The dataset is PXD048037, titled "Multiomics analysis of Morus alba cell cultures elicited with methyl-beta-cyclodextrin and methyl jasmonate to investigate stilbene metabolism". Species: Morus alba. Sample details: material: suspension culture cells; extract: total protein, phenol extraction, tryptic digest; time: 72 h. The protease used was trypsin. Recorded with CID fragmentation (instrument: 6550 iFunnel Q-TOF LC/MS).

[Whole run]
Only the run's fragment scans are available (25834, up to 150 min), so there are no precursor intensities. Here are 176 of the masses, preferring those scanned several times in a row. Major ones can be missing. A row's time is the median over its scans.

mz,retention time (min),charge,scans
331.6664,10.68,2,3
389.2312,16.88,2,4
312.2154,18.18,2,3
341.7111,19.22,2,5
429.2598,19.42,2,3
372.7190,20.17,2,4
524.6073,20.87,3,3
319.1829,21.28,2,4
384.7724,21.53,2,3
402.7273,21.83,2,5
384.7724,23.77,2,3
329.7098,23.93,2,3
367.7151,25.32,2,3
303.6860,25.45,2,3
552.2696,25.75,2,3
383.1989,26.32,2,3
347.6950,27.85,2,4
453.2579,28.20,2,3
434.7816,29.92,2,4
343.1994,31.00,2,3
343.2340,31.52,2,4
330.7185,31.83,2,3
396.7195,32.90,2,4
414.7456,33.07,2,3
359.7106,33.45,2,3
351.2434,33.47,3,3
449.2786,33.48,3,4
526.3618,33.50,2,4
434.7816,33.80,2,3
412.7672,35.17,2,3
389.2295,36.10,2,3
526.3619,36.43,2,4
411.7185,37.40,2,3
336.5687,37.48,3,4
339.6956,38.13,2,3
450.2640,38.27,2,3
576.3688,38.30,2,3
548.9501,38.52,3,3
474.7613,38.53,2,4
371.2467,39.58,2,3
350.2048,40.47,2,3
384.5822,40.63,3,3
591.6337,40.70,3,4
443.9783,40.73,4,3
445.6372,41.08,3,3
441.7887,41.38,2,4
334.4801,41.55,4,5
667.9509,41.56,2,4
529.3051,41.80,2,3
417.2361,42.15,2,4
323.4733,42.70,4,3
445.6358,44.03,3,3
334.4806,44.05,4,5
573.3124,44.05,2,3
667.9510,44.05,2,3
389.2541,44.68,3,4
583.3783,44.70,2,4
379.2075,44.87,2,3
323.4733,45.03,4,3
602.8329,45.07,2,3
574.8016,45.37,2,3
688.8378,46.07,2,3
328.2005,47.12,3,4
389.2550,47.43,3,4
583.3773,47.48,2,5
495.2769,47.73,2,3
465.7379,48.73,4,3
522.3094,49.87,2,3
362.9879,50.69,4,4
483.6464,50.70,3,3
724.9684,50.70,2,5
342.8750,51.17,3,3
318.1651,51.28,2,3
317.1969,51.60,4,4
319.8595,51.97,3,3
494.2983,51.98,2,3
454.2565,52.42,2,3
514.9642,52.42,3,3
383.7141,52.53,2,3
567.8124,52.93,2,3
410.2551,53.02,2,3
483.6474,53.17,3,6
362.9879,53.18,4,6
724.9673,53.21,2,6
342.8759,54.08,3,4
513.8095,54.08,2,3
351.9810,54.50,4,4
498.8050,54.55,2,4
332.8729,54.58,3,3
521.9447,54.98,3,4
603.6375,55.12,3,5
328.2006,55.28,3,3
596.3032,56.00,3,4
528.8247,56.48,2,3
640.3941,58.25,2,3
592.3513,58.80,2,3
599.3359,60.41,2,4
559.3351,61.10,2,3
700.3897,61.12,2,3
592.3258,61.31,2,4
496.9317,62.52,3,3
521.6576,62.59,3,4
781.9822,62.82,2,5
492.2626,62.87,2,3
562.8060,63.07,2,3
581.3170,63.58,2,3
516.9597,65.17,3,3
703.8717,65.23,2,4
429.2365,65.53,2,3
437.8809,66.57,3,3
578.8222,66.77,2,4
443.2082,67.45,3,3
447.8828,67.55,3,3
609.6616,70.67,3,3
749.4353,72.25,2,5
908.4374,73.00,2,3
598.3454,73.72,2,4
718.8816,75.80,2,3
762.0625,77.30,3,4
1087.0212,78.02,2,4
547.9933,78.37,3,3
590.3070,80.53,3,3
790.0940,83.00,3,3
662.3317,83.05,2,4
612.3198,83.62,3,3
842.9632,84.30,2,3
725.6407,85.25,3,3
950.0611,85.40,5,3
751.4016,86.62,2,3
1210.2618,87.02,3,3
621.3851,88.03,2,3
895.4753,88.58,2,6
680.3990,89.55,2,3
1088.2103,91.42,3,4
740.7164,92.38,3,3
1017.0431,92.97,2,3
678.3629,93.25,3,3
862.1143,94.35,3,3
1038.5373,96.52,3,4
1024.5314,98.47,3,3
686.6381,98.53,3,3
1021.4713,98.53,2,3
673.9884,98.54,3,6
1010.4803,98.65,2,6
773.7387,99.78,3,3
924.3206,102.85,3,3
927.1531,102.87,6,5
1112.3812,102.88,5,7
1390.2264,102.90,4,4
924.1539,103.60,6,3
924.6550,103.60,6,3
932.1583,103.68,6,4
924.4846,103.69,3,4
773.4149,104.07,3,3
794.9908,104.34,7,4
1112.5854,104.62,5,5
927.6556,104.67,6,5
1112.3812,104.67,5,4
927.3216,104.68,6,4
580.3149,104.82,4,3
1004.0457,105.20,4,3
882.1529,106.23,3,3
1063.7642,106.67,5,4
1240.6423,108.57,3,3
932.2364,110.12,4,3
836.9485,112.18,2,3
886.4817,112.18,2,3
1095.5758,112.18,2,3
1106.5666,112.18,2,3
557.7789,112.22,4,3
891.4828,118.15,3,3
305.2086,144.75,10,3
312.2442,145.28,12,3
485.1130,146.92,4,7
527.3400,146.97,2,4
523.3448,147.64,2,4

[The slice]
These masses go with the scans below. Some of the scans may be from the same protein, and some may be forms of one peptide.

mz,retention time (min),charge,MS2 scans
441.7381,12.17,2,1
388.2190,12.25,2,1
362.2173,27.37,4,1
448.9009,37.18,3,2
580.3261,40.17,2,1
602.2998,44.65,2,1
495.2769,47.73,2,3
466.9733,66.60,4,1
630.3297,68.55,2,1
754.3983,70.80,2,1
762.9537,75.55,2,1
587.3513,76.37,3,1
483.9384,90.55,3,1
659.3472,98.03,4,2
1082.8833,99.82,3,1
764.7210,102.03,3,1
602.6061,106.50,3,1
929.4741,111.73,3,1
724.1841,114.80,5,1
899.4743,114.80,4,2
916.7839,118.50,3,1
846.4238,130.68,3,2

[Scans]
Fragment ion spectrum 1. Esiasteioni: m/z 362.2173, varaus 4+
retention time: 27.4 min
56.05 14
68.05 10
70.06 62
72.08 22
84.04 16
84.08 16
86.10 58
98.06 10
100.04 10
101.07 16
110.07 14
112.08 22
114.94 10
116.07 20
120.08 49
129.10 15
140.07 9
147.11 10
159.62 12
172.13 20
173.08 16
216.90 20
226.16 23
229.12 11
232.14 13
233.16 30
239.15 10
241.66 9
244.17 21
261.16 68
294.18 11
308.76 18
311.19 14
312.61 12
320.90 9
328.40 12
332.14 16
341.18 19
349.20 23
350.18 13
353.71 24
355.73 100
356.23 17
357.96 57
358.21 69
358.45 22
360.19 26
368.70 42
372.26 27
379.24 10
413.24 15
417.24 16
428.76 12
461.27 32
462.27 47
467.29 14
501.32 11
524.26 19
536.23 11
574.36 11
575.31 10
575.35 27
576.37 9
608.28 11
Sequence: KLHEIDPLQKPK (firm, 99%)
Fragment assignments:
| m/z | ion |
|---|---|
| 355.73 | y6^2 |
| 358.21 | prec-17^4 iso1 |
| 70.06 | imm(P) |
| 86.10 | imm(L/I) |
| 357.96 | prec-17^4 |
| 368.70 | b6^2 |
| 461.27 | y8-17^2 |
| 372.26 | y3 |
| 360.19 | b6-17^2 |
| 226.16 | y2-18 |
| 244.17 | y2 |
| 417.24 | b7^2 |
| 129.10 | y1-18 |
| 413.24 | y7^2 |
| 311.19 | b5^2 |
| 379.24 | b3 |
| 147.11 | y1 |

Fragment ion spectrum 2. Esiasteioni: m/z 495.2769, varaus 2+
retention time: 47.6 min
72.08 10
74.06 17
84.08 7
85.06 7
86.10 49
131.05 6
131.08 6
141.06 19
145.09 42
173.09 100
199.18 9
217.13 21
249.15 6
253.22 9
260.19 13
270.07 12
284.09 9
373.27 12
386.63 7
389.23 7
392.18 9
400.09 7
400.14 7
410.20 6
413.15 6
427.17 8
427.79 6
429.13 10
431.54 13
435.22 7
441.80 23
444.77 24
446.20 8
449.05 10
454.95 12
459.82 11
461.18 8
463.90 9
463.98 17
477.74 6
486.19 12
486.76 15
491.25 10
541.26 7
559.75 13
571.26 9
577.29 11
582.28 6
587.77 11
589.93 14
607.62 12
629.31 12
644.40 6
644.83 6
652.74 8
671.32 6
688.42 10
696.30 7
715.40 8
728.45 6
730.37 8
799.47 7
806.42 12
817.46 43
Sequence: TAESIDILK (fair, 80%)
Fragment assignments:
| m/z | ion |
|---|---|
| 173.09 | b2 |
| 86.10 | imm(L/I) |
| 817.46 | y7 |
| 145.09 | a2 |
| 74.06 | a1 |
| 486.76 | prec-17^2 |
| 260.19 | y2 |
| 688.42 | y6 |
| 730.37 | b7 |
| 84.08 | imm(K-17) |

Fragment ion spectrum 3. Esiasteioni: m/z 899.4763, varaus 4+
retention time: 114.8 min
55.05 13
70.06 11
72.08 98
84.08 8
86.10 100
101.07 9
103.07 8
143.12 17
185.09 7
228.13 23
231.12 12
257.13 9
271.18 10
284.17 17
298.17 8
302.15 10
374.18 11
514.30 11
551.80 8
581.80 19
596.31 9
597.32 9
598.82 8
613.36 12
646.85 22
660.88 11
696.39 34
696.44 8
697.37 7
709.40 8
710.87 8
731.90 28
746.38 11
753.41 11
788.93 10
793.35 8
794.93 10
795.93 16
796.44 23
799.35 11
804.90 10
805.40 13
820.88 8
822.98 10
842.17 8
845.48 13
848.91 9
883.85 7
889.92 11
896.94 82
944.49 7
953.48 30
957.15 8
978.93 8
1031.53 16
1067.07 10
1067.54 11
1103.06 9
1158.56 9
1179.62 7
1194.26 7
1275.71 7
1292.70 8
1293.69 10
Sequence: AVMLADIAHISGLVAAGVIPSPFEYADVVTTTTHK (good, 90%)
Fragment assignments:
| m/z | ion |
|---|---|
| 86.10 | imm(L/I) |
| 72.08 | imm(V) |
| 896.94 | y16^2 |
| 696.39 | b14^2 |
| 953.48 | y17^2 |
| 731.90 | b15^2 |
| 228.13 | internal AGV |
| 646.85 | b13^2 |
| 284.17 | y2 |
| 143.12 | a2 |
| 1031.53 | y19^2 |
| 795.93 | b17^2 |
| 805.40 | y14^2 iso1 |
| 845.48 | b18^2 |
| 231.12 | internal VM |
| 70.06 | imm(P) |
| 1067.07 | y20^2 |
| 302.15 | b3 |
| 804.90 | y14^2 |
| 1292.70 | b13 |
| 298.17 | internal IPS |
| 944.49 | y17-18^2 |
| 185.09 | internal PS |
| 1179.62 | b12 |

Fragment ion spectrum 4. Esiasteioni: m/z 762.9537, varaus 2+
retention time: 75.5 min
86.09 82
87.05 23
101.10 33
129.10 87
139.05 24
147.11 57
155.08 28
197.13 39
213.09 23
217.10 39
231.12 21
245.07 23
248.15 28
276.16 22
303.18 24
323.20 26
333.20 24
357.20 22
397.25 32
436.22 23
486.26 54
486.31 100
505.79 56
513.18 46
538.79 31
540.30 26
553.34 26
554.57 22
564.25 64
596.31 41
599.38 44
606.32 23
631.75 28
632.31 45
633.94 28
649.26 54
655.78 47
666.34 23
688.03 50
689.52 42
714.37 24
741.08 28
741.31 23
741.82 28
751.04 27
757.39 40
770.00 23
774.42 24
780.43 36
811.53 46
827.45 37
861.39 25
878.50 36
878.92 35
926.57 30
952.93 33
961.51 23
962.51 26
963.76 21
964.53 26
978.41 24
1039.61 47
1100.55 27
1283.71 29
Sequence: LKDELDIVIPTIR (firm, 99%)
Fragment assignments:
| m/z | ion |
|---|---|
| 486.31 | y4 |
| 86.09 | imm(L/I) |
| 486.26 | b4 |
| 1039.61 | b9 |
| 811.53 | y7 |
| 599.38 | y5 |
| 827.45 | b7 |
| 926.57 | y8 |
| 1283.71 | y11 |
| 714.37 | b6 |

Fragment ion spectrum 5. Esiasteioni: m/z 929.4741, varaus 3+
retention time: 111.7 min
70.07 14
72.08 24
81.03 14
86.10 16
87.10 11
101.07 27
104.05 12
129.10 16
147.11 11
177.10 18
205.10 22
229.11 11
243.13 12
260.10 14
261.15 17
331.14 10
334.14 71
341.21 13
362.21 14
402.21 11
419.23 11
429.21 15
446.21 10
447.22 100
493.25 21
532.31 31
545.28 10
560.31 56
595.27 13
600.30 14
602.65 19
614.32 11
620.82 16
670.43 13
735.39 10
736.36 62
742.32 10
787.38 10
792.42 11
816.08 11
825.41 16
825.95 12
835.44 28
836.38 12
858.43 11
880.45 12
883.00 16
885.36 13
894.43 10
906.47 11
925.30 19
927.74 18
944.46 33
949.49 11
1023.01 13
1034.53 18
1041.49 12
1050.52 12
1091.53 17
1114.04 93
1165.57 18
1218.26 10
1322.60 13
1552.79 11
Sequence: GFELIPSENFTSLSVMQAVGSVMTNK (good, 90%)
Fragment assignments:
| m/z | ion |
|---|---|
| 447.22 | b4 |
| 1114.04 | y21^2 |
| 334.14 | b3 |
| 736.36 | y7 |
| 560.31 | b5 |
| 532.31 | a5 |
| 835.44 | y8 |
| 101.07 | imm(Q) |
| 72.08 | imm(V) |
| 205.10 | b2 |
| 493.25 | y4 |
| 1165.57 | y11 |
| 177.10 | a2 |
| 1034.53 | y10 |
| 261.15 | y2 |
| 86.10 | imm(L/I) |
| 429.21 | b4-18 |
| 362.21 | y3 |
| 70.07 | imm(P) |
| 260.10 | internal MQ |
| 1322.60 | b12 |
| 243.13 | internal EL |
| 104.05 | imm(M) |
| 147.11 | y1 |
| 419.23 | a4 |
| 906.47 | y9 |
| 446.21 | internal SVMQ |
| 331.14 | internal MQA |

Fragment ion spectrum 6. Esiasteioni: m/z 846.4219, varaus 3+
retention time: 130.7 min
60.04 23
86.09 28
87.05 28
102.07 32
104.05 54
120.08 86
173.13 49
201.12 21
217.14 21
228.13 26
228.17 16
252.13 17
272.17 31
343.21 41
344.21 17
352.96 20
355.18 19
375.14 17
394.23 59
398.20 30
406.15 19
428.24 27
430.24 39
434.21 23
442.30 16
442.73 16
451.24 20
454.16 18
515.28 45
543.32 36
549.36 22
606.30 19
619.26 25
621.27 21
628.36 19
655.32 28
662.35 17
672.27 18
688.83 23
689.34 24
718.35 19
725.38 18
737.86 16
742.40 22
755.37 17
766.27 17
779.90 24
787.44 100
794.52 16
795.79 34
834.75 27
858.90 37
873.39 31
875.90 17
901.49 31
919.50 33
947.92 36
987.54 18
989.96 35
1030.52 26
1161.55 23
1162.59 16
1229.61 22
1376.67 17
Sequence: SLSQVLNLMDQFMENPFLSAPR (firm, 99%)
Fragment assignments:
| m/z | ion |
|---|---|
| 787.44 | y7 |
| 120.08 | imm(F) |
| 394.23 | y7^2 |
| 104.05 | imm(M) |
| 173.13 | a2 |
| 515.28 | b5 |
| 343.21 | y3 |
| 430.24 | y4 |
| 543.32 | y5 |
| 901.49 | y8 |
| 272.17 | y2 |
| 398.20 | b4-18 |
| 86.09 | imm(L/I) |
| 1030.52 | y9 |
| 228.13 | internal QV |
| 1161.55 | y10 |
| 742.40 | b7 |
| 1229.61 | b11 |
| 201.12 | b2 |
| 451.24 | y8^2 |
| 628.36 | b6 |
| 725.38 | b7-17 |
| 1376.67 | b12 |
| 442.73 | y8-17^2 |

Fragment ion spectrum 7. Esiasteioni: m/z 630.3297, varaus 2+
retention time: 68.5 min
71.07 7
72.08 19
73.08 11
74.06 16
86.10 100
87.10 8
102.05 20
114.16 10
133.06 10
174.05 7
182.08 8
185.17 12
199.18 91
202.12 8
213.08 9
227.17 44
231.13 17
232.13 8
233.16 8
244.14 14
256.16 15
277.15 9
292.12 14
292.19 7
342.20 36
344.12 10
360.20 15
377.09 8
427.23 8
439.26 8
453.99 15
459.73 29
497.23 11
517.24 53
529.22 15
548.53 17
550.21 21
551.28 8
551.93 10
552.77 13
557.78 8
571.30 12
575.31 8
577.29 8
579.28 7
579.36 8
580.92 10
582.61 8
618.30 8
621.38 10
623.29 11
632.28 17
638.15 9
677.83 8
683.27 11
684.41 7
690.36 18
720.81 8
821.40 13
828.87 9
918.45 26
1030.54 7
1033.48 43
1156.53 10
Sequence: LIDPMLEC[Carbamidomethyl]LR (firm, 99%)
Fragment assignments:
| m/z | ion |
|---|---|
| 86.10 | imm(L/I) |
| 199.18 | a2 |
| 517.24 | y8^2 |
| 227.17 | b2 |
| 1033.48 | y8 |
| 342.20 | b3 |
| 459.73 | y7^2 |
| 918.45 | y7 |
| 690.36 | y5 |
| 821.40 | y6 |
| 344.12 | internal DPM |
| 439.26 | b4 |

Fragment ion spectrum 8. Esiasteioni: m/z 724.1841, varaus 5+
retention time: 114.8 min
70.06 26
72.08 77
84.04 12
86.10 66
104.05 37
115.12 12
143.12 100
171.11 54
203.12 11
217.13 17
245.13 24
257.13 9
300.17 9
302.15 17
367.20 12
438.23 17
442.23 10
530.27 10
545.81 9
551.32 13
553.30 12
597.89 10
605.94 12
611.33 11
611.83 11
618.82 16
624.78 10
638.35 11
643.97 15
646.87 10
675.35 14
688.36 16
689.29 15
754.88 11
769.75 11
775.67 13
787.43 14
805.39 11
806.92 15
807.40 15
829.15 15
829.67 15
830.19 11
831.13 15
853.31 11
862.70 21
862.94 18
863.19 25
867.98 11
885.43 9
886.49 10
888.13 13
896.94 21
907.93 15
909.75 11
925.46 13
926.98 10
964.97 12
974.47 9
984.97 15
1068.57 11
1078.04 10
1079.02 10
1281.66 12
Sequence: AVMLADIAHISGLVAAGVIPSPFEYADVVTTTTHK with a sodium ion in place of a proton (+21.982 Da) (unlocalised) (tentative, 40%)
Fragment assignments:
| m/z | ion |
|---|---|
| 143.12 | a2 |
| 72.08 | imm(V) |
| 86.10 | imm(L/I) |
| 171.11 | b2 |
| 104.05 | imm(M) |
| 70.06 | imm(P) |
| 245.13 | internal ML |
| 302.15 | b3 |
| 688.36 | y6 |
| 907.93 | y16^2 |
| 787.43 | y7 |
| 886.49 | y8 |
| 1078.04 | y20^2 |
| 646.87 | b13^2 |

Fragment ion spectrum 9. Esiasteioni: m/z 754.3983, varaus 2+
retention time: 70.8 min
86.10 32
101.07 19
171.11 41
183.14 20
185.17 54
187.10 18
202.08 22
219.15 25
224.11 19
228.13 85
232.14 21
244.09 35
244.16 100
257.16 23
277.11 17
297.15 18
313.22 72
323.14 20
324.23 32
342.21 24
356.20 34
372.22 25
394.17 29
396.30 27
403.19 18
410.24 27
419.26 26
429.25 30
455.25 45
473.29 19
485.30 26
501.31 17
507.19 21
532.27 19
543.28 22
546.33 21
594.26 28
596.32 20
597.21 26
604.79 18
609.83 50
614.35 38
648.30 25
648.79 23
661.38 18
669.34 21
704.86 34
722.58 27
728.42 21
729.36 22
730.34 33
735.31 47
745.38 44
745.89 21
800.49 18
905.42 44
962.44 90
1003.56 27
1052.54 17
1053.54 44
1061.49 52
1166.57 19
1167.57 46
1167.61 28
Sequence: VAGIN[Deamidated]SGFFELQPK (firm, 98%)
Fragment assignments:
| m/z | ion |
|---|---|
| 244.16 | y2 |
| 228.13 | b3 |
| 1167.57 | y10 |
| 745.38 | prec-18^2 |
| 171.11 | b2 |
| 614.35 | y5 |
| 704.86 | y13^2 |
| 730.34 | b8-17 |
| 86.10 | imm(L/I) |
| 485.30 | y4 |
| 372.22 | y3 |
| 543.28 | b6 |
| 729.36 | b8-18 |
| 669.34 | y12^2 |
| 1052.54 | y9 |

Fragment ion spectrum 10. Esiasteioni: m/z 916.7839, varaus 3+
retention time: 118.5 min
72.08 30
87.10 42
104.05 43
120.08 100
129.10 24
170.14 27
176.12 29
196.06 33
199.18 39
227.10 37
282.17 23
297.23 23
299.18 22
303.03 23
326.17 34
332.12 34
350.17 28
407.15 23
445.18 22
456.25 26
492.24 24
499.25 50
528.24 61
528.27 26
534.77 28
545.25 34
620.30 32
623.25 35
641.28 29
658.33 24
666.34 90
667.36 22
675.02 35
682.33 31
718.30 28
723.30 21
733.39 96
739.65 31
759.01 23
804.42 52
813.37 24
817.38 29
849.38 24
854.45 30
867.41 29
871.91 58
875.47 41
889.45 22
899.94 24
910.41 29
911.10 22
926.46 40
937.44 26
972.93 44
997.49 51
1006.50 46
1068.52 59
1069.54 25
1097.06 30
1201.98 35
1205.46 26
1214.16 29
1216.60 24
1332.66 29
Sequence: ILNDPELMAAFSDPEVMAALQDVMK (firm, 98%)
Fragment assignments:
| m/z | ion |
|---|---|
| 120.08 | imm(F) |
| 733.39 | y6 |
| 666.34 | y12^2 |
| 528.24 | internal PEVMA |
| 1068.52 | b10 |
| 804.42 | y7 |
| 997.49 | b9 |
| 1006.50 | y9 |
| 104.05 | imm(M) |
| 875.47 | y8 |
| 926.46 | b8 |
| 199.18 | a2 |
| 326.17 | internal PEV |
| 620.30 | y5 |
| 682.33 | b6 |
| 72.08 | imm(V) |
| 867.41 | y16-18^2 |
| 456.25 | b4 |
| 1216.60 | y11-18 |
| 129.10 | y1-18 |
| 492.24 | y4 |
| 911.10 | prec-17^3 |

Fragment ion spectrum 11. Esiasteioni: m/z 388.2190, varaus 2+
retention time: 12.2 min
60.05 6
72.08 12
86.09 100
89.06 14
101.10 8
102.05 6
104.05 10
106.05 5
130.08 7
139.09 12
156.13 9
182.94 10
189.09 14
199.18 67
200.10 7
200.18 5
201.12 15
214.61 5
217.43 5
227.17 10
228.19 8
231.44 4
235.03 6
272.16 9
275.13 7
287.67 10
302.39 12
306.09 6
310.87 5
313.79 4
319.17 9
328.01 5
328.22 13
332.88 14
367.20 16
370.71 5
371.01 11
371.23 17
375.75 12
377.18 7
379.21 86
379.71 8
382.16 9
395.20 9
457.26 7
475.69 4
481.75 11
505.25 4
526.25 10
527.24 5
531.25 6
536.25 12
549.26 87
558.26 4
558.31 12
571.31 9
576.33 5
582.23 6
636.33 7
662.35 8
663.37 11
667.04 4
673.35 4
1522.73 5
Sequence: ILTEGSR (speculative, 35%); alternatively LITEGSR (speculative, 35%)
Mass alone cannot separate the I and L versions.
Fragment assignments (top candidate):
| m/z | ion |
|---|---|
| 86.09 | imm(L/I) |
| 549.26 | y5 |
| 379.21 | prec-18^2 |
| 199.18 | a2 |
| 328.22 | b3 |
| 227.17 | b2 |
| 319.17 | y3 |
| 379.71 | prec-17^2 |
| 662.35 | y6 |
| 275.13 | y5^2 |
| 457.26 | b4 |
| 102.05 | imm(E) |
| 531.25 | y5-18 |

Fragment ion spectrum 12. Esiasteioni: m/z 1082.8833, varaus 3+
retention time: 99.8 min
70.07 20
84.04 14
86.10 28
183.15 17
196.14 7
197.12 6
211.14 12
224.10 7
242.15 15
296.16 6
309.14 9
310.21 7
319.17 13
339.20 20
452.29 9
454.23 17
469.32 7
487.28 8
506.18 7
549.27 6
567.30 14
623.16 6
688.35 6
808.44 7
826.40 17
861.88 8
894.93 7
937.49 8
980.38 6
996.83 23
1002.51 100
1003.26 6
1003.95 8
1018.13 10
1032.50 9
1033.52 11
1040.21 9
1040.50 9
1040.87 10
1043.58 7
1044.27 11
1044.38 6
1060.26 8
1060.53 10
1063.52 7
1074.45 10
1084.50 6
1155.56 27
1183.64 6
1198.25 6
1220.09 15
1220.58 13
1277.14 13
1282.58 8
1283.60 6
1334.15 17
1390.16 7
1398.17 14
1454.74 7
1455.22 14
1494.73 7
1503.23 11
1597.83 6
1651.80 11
Sequence: AGLPLQDLEFVQFHPTGIYGAGC[Carbamidomethyl]LITEGSR (good, 90%)
Fragment assignments:
| m/z | ion |
|---|---|
| 86.10 | imm(L/I) |
| 1155.56 | y21^2 |
| 70.07 | imm(P) |
| 339.20 | b4 |
| 826.40 | y16^2 |
| 1334.15 | y24^2 |
| 1220.09 | y22^2 |
| 242.15 | b3 |
| 1398.17 | y25^2 |
| 319.17 | y3 |
| 1503.23 | y27^2 |
| 1651.80 | y16 |
| 1032.50 | y19^2 |
| 452.29 | b5 |
| 937.49 | b9 |
| 1454.74 | y26^2 |
| 1494.73 | y27-17^2 |
| 1063.52 | y10 |
| 894.93 | y17^2 |
| 1183.64 | b11 |
| 1283.60 | y12 |
| 549.27 | y5 |

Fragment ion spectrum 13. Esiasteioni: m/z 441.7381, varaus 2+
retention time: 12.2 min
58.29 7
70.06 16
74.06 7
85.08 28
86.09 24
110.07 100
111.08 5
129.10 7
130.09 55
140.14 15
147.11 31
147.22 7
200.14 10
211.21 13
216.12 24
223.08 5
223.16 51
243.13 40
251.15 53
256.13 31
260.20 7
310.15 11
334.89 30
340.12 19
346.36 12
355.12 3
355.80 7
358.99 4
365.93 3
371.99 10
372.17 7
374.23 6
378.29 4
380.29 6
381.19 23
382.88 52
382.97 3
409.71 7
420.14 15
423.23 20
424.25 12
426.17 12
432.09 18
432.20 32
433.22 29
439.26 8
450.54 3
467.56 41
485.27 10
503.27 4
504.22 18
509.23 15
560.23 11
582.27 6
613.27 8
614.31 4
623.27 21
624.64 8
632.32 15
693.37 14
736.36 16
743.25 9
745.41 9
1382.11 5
Sequence: HLEENLK (firm, 99%)
Fragment assignments:
| m/z | ion |
|---|---|
| 110.07 | imm(H) |
| 130.09 | y1-17 |
| 251.15 | b2 |
| 223.16 | a2 |
| 243.13 | internal LE |
| 147.11 | y1 |
| 433.22 | prec-17^2 |
| 86.09 | imm(L/I) |
| 623.27 | b5 |
| 736.36 | b6 |
| 509.23 | b4 |
| 632.32 | y5 |
| 485.27 | y4-18 |
| 745.41 | y6 |
| 129.10 | y1-18 |
| 614.31 | y5-18 |
| 503.27 | y4 |

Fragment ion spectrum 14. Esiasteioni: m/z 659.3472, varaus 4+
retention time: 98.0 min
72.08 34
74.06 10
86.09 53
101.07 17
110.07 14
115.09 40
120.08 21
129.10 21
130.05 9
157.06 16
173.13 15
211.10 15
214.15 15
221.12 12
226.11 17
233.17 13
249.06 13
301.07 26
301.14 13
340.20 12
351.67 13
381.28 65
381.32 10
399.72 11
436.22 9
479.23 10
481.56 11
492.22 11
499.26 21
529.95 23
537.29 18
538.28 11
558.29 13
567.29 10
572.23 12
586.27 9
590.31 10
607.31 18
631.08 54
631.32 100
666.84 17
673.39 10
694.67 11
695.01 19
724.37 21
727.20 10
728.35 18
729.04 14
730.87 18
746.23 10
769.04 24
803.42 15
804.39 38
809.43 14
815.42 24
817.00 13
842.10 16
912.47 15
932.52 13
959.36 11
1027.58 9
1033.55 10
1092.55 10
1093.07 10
Sequence: IPQLTFDLVFEKEFELTHNWK (good, 90%)
Fragment assignments:
| m/z | ion |
|---|---|
| 86.09 | imm(L/I) |
| 804.39 | y12^2 |
| 72.08 | imm(V) |
| 815.42 | b7 |
| 129.10 | y1-18 |
| 120.08 | imm(F) |
| 695.01 | y16^3 iso1 |
| 728.35 | y17^3 |
| 730.87 | y11^2 |
| 607.31 | y14^3 |
| 110.07 | imm(H) |
| 399.72 | y6^2 |
| 694.67 | y16^3 |
| 74.06 | y1^2 |
| 1027.58 | b9 |

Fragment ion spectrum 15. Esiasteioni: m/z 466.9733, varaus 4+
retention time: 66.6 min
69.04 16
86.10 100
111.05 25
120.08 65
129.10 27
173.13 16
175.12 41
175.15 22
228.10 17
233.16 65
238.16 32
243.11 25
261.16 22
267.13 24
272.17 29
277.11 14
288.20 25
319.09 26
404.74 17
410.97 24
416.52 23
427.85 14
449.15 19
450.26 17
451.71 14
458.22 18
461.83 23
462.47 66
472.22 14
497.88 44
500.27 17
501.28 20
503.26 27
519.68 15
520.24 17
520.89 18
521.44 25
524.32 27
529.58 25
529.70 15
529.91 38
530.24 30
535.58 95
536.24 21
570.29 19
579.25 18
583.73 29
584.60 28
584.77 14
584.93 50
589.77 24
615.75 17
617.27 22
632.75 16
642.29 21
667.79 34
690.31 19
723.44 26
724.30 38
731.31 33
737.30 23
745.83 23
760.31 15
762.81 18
Sequence: no peptide assigned

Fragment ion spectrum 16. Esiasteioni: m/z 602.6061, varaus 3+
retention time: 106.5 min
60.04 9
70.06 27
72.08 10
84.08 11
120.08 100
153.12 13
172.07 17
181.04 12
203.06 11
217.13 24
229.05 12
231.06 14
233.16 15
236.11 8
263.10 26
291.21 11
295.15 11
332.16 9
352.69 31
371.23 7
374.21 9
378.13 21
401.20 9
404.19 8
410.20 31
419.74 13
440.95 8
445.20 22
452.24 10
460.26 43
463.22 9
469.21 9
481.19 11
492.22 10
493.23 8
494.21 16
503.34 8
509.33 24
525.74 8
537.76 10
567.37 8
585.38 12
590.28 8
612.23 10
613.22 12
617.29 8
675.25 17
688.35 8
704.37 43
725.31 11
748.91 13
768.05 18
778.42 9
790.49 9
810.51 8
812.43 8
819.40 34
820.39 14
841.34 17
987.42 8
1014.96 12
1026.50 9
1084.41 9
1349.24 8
Sequence: DDFLSDFFDPFSPTR (good, 90%)
Fragment assignments:
| m/z | ion |
|---|---|
| 120.08 | imm(F) |
| 460.26 | y4 |
| 704.37 | y6 |
| 819.40 | y7 |
| 410.20 | y7^2 |
| 352.69 | y6^2 |
| 70.06 | imm(P) |
| 378.13 | b3 |
| 675.25 | b6-18 |
| 231.06 | b2 |
| 203.06 | a2 |
| 295.15 | internal FF |
| 463.22 | internal DFLS |
| 60.04 | imm(S) |
| 401.20 | y7-18^2 |
| 1084.41 | b9-18 |
| 332.16 | internal PFS |
| 987.42 | b8 |

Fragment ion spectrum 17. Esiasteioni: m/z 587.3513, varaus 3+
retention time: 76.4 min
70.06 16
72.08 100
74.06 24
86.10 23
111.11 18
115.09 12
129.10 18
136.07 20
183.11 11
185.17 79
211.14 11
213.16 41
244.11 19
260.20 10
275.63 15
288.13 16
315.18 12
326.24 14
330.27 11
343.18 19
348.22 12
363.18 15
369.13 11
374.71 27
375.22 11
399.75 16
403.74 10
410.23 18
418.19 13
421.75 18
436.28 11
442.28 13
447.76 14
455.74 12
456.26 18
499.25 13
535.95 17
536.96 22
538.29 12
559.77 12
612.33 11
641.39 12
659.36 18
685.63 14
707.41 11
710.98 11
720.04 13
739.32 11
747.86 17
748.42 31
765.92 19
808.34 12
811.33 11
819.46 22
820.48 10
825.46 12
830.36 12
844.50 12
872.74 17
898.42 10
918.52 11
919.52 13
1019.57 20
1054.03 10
Sequence: VLIVTNTTVAPLYLDK (good, 90%)
Fragment assignments:
| m/z | ion |
|---|---|
| 72.08 | imm(V) |
| 185.17 | a2 |
| 213.16 | b2 |
| 748.42 | y6 |
| 374.71 | y6^2 |
| 74.06 | y1^2 |
| 86.10 | imm(L/I) |
| 819.46 | y7 |
| 136.07 | imm(Y) |
| 1019.57 | y9 |
| 765.92 | y14-17^2 |
| 410.23 | y7^2 |
| 129.10 | y1-18 |
| 659.36 | y12-18^2 |
| 70.06 | imm(P) |
| 326.24 | b3 |
| 538.29 | y4 |
| 825.46 | b8-17 |
| 211.14 | internal PL |
| 918.52 | y8 |
| 375.22 | y3 |

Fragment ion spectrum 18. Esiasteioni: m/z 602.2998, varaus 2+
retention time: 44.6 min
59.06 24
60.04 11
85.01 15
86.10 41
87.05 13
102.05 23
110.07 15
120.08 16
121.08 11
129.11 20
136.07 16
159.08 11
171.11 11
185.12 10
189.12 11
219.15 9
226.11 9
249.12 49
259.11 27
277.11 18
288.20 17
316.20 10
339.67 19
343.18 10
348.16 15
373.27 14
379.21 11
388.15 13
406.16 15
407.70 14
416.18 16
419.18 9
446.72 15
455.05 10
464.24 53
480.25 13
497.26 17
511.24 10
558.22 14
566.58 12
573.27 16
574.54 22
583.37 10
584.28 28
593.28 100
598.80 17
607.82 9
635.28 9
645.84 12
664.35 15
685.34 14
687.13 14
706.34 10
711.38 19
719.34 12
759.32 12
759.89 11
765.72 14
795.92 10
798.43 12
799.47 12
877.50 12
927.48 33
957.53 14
Sequence: EFELTHNWK (fair, 65%)
Fragment assignments:
| m/z | ion |
|---|---|
| 593.28 | prec-18^2 |
| 464.24 | y7^2 |
| 249.12 | a2 |
| 86.10 | imm(L/I) |
| 927.48 | y7 |
| 259.11 | b2-18 |
| 102.05 | a1 |
| 277.11 | b2 |
| 120.08 | imm(F) |
| 110.07 | imm(H) |
| 406.16 | b3 |
| 685.34 | y5 |
| 388.15 | b3-18 |
| 798.43 | y6 |
| 343.18 | y5^2 |

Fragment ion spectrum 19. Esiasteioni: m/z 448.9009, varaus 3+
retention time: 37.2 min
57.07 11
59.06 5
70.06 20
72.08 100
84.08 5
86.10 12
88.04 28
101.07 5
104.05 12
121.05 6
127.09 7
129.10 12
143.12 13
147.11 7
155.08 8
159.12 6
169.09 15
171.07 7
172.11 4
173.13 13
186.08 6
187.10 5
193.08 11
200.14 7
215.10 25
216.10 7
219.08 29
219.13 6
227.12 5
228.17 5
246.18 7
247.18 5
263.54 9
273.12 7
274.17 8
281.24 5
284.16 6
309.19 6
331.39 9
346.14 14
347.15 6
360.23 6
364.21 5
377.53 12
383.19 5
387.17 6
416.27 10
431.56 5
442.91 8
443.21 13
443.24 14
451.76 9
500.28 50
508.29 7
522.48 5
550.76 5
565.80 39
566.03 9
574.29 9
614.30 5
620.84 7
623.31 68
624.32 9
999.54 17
Sequence: VDMPGLDKQDVK (good, 90%)
Fragment assignments:
| m/z | ion |
|---|---|
| 72.08 | imm(V) |
| 623.31 | y11^2 |
| 500.28 | y9^2 |
| 565.80 | y10^2 |
| 88.04 | imm(D) |
| 215.10 | b2 |
| 70.06 | imm(P) |
| 999.54 | y9 |
| 443.24 | y8-17^2 |
| 346.14 | b3 |
| 129.10 | y1-18 |
| 86.10 | imm(L/I) |
| 104.05 | imm(M) |
| 155.08 | internal PG |
| 147.11 | y1 |
| 309.19 | y5^2 |
| 383.19 | internal PGLD |
| 187.10 | a2 |
| 614.30 | y11-18^2 |
| 101.07 | imm(Q) |
| 172.11 | y3-18^2 |

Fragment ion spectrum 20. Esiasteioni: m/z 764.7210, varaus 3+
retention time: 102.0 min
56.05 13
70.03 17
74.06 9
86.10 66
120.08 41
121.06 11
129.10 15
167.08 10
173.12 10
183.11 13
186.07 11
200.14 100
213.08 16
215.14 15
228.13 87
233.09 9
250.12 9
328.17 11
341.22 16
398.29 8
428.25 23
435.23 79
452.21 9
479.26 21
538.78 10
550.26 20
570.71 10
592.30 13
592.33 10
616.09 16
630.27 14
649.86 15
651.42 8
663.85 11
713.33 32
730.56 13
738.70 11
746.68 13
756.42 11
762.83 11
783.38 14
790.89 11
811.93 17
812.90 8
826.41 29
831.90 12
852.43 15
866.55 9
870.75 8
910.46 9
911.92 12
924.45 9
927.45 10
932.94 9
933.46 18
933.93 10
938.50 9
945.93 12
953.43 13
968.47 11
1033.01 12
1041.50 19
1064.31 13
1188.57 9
Sequence: NILSPSTPFFFNTLYDPYR (tentative, 50%); alternatively NLLSPSTPFFFNTLYDPYR (tentative, 50%)
Mass alone cannot separate the I and L versions.
Fragment assignments (top candidate):
| m/z | ion |
|---|---|
| 200.14 | a2 |
| 228.13 | b2 |
| 435.23 | y3 |
| 86.10 | imm(L/I) |
| 120.08 | imm(F) |
| 713.33 | y5 |
| 826.41 | y6 |
| 428.25 | b4 |
| 550.26 | y4 |
| 1041.50 | y8 |
| 341.22 | b3 |
| 215.14 | internal TL |
| 831.90 | y13-18^2 |
| 1033.01 | y17^2 |
| 927.45 | y7 |
| 932.94 | y15^2 |
| 1188.57 | y9 |
| 924.45 | y15-17^2 |

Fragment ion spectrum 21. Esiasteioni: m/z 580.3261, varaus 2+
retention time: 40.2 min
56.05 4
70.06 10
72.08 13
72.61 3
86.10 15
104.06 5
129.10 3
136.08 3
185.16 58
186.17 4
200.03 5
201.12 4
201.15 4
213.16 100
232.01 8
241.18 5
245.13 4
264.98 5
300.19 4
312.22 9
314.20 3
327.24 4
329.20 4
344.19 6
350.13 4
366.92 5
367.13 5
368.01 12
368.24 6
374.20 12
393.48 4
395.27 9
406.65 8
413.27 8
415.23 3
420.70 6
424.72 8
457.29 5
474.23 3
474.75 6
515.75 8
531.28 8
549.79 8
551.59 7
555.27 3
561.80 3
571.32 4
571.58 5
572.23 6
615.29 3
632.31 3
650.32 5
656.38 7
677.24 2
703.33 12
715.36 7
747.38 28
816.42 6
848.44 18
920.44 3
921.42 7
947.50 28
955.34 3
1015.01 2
Sequence: no reliable match

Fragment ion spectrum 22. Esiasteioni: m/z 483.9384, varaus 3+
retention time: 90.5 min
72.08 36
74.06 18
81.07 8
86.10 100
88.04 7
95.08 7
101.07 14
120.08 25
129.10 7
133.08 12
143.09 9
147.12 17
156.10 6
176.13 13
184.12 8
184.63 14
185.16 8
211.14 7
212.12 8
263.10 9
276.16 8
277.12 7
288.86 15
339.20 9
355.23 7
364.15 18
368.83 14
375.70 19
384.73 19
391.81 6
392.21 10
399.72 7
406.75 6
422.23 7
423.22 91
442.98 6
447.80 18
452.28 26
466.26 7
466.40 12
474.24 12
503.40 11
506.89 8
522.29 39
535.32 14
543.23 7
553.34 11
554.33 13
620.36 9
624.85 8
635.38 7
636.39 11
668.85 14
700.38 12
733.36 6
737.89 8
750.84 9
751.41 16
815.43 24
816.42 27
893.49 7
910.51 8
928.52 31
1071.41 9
Sequence: IPQLTFDLVFEK (firm, 99%)
Fragment assignments:
| m/z | ion |
|---|---|
| 86.10 | imm(L/I) |
| 423.22 | y3 |
| 522.29 | y4 |
| 72.08 | imm(V) |
| 928.52 | b8 |
| 452.28 | b4 |
| 120.08 | imm(F) |
| 815.43 | b7 |
| 375.70 | y6^2 |
| 364.15 | internal TFD |
| 535.32 | b5-18 |
| 668.85 | y11^2 |
| 553.34 | b5 |
| 339.20 | b3 |
| 276.16 | y2 |
| 910.51 | b8-18 |
| 212.12 | y3^2 |
| 129.10 | y1-18 |
| 88.04 | imm(D) |
| 211.14 | b2 |
| 635.38 | y5 |
| 277.12 | internal FE |

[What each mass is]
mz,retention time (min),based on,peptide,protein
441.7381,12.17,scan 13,HLEENLK,PAL
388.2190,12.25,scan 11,ILTEGSR (only a guess),"Succinate dehydrogenase [ubiquinone] flavoprotein subunit, mitochondrial (W9SD93), if the peptide is right"
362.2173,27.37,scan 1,KLHEIDPLQKPK,PAL
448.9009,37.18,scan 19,VDMPGLDKQDVK,SHSP domain-containing protein (W9T1J8)
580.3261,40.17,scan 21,unknown,-
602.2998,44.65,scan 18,EFELTHNWK (uncertain),"Histone deacetylase HDT1 (W9R3F0), if the peptide is right"
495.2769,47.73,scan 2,TAESIDILK (uncertain),"PAL, if the peptide is right"
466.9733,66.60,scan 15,unknown,-
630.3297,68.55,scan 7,LIDPMLEC[Carbamidomethyl]LR,PAL
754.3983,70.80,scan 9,VAGIN[Deamidated]SGFFELQPK,PAL
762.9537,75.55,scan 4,LKDELDIVIPTIR,UDP-arabinopyranose mutase (W9QXM6)
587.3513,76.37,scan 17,VLIVTNTTVAPLYLDK,"3-dehydroquinate synthase, chloroplastic (W9SKI7)"
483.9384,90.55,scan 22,IPQLTFDLVFEK,Histone deacetylase HDT1 (W9R3F0)
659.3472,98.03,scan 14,IPQLTFDLVFEKEFELTHNWK,Histone deacetylase HDT1 (W9R3F0)
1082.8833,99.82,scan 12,AGLPLQDLEFVQFHPTGIYGAGC[Carbamidomethyl]LITEGSR,"Succinate dehydrogenase [ubiquinone] flavoprotein subunit, mitochondrial (W9SD93)"
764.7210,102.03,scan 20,NILSPSTPFFFNTLYDPYR (I or L uncertain),UDP-arabinopyranose mutase (W9QXM6)
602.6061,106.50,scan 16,DDFLSDFFDPFSPTR,SHSP domain-containing protein (W9T1J8)
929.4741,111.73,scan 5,GFELIPSENFTSLSVMQAVGSVMTNK,Serine hydroxymethyltransferase (W9RZN3)
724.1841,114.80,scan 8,"AVMLADIAHISGLVAAGVIPSPFEYADVVTTTTHK and a sodium ion in place of a proton (+21.982 Da), position not fixed by the fragments (only a guess)","Serine hydroxymethyltransferase (W9RZN3), if the peptide is right"
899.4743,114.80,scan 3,AVMLADIAHISGLVAAGVIPSPFEYADVVTTTTHK,Serine hydroxymethyltransferase (W9RZN3)
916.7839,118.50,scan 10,ILNDPELMAAFSDPEVMAALQDVMK,Hsc70-interacting protein (W9QUF2)
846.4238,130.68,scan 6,SLSQVLNLMDQFMENPFLSAPR,SHSP domain-containing protein (W9T1J8)

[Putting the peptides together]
- Scans 1, 7, 9 and 13: 4 peptides of Phenylalanine ammonia-lyase (PAL, A0A068CAA9, Morus alba). These scans cover residues 250-263, 346-357, 537-543 and 707-716 of its 726 residues. Scan 2 may belong here too.
- Scans 3 and 5: 2 peptides of Serine hydroxymethyltransferase (L484_025550, W9RZN3, Morus notabilis). These scans cover residues 58-83 and 234-268 of its 351 residues. Scan 8 may belong here too.
- Scans 4 and 20: 2 peptides of UDP-arabinopyranose mutase (L484_007366, W9QXM6, Morus notabilis). These scans cover residues 12-24 and 127-145 of its 365 residues.
- Scans 6, 16 and 19: 3 peptides of SHSP domain-containing protein (L484_001270, W9T1J8, Morus notabilis). These scans cover residues 73-109 and 133-144 of its 217 residues.
- Scans 14 and 22: 2 peptides of Histone deacetylase HDT1 (L484_003291, W9R3F0, Morus notabilis). These scans cover residues 63-83 of its 291 residues. Scan 18 may belong here too.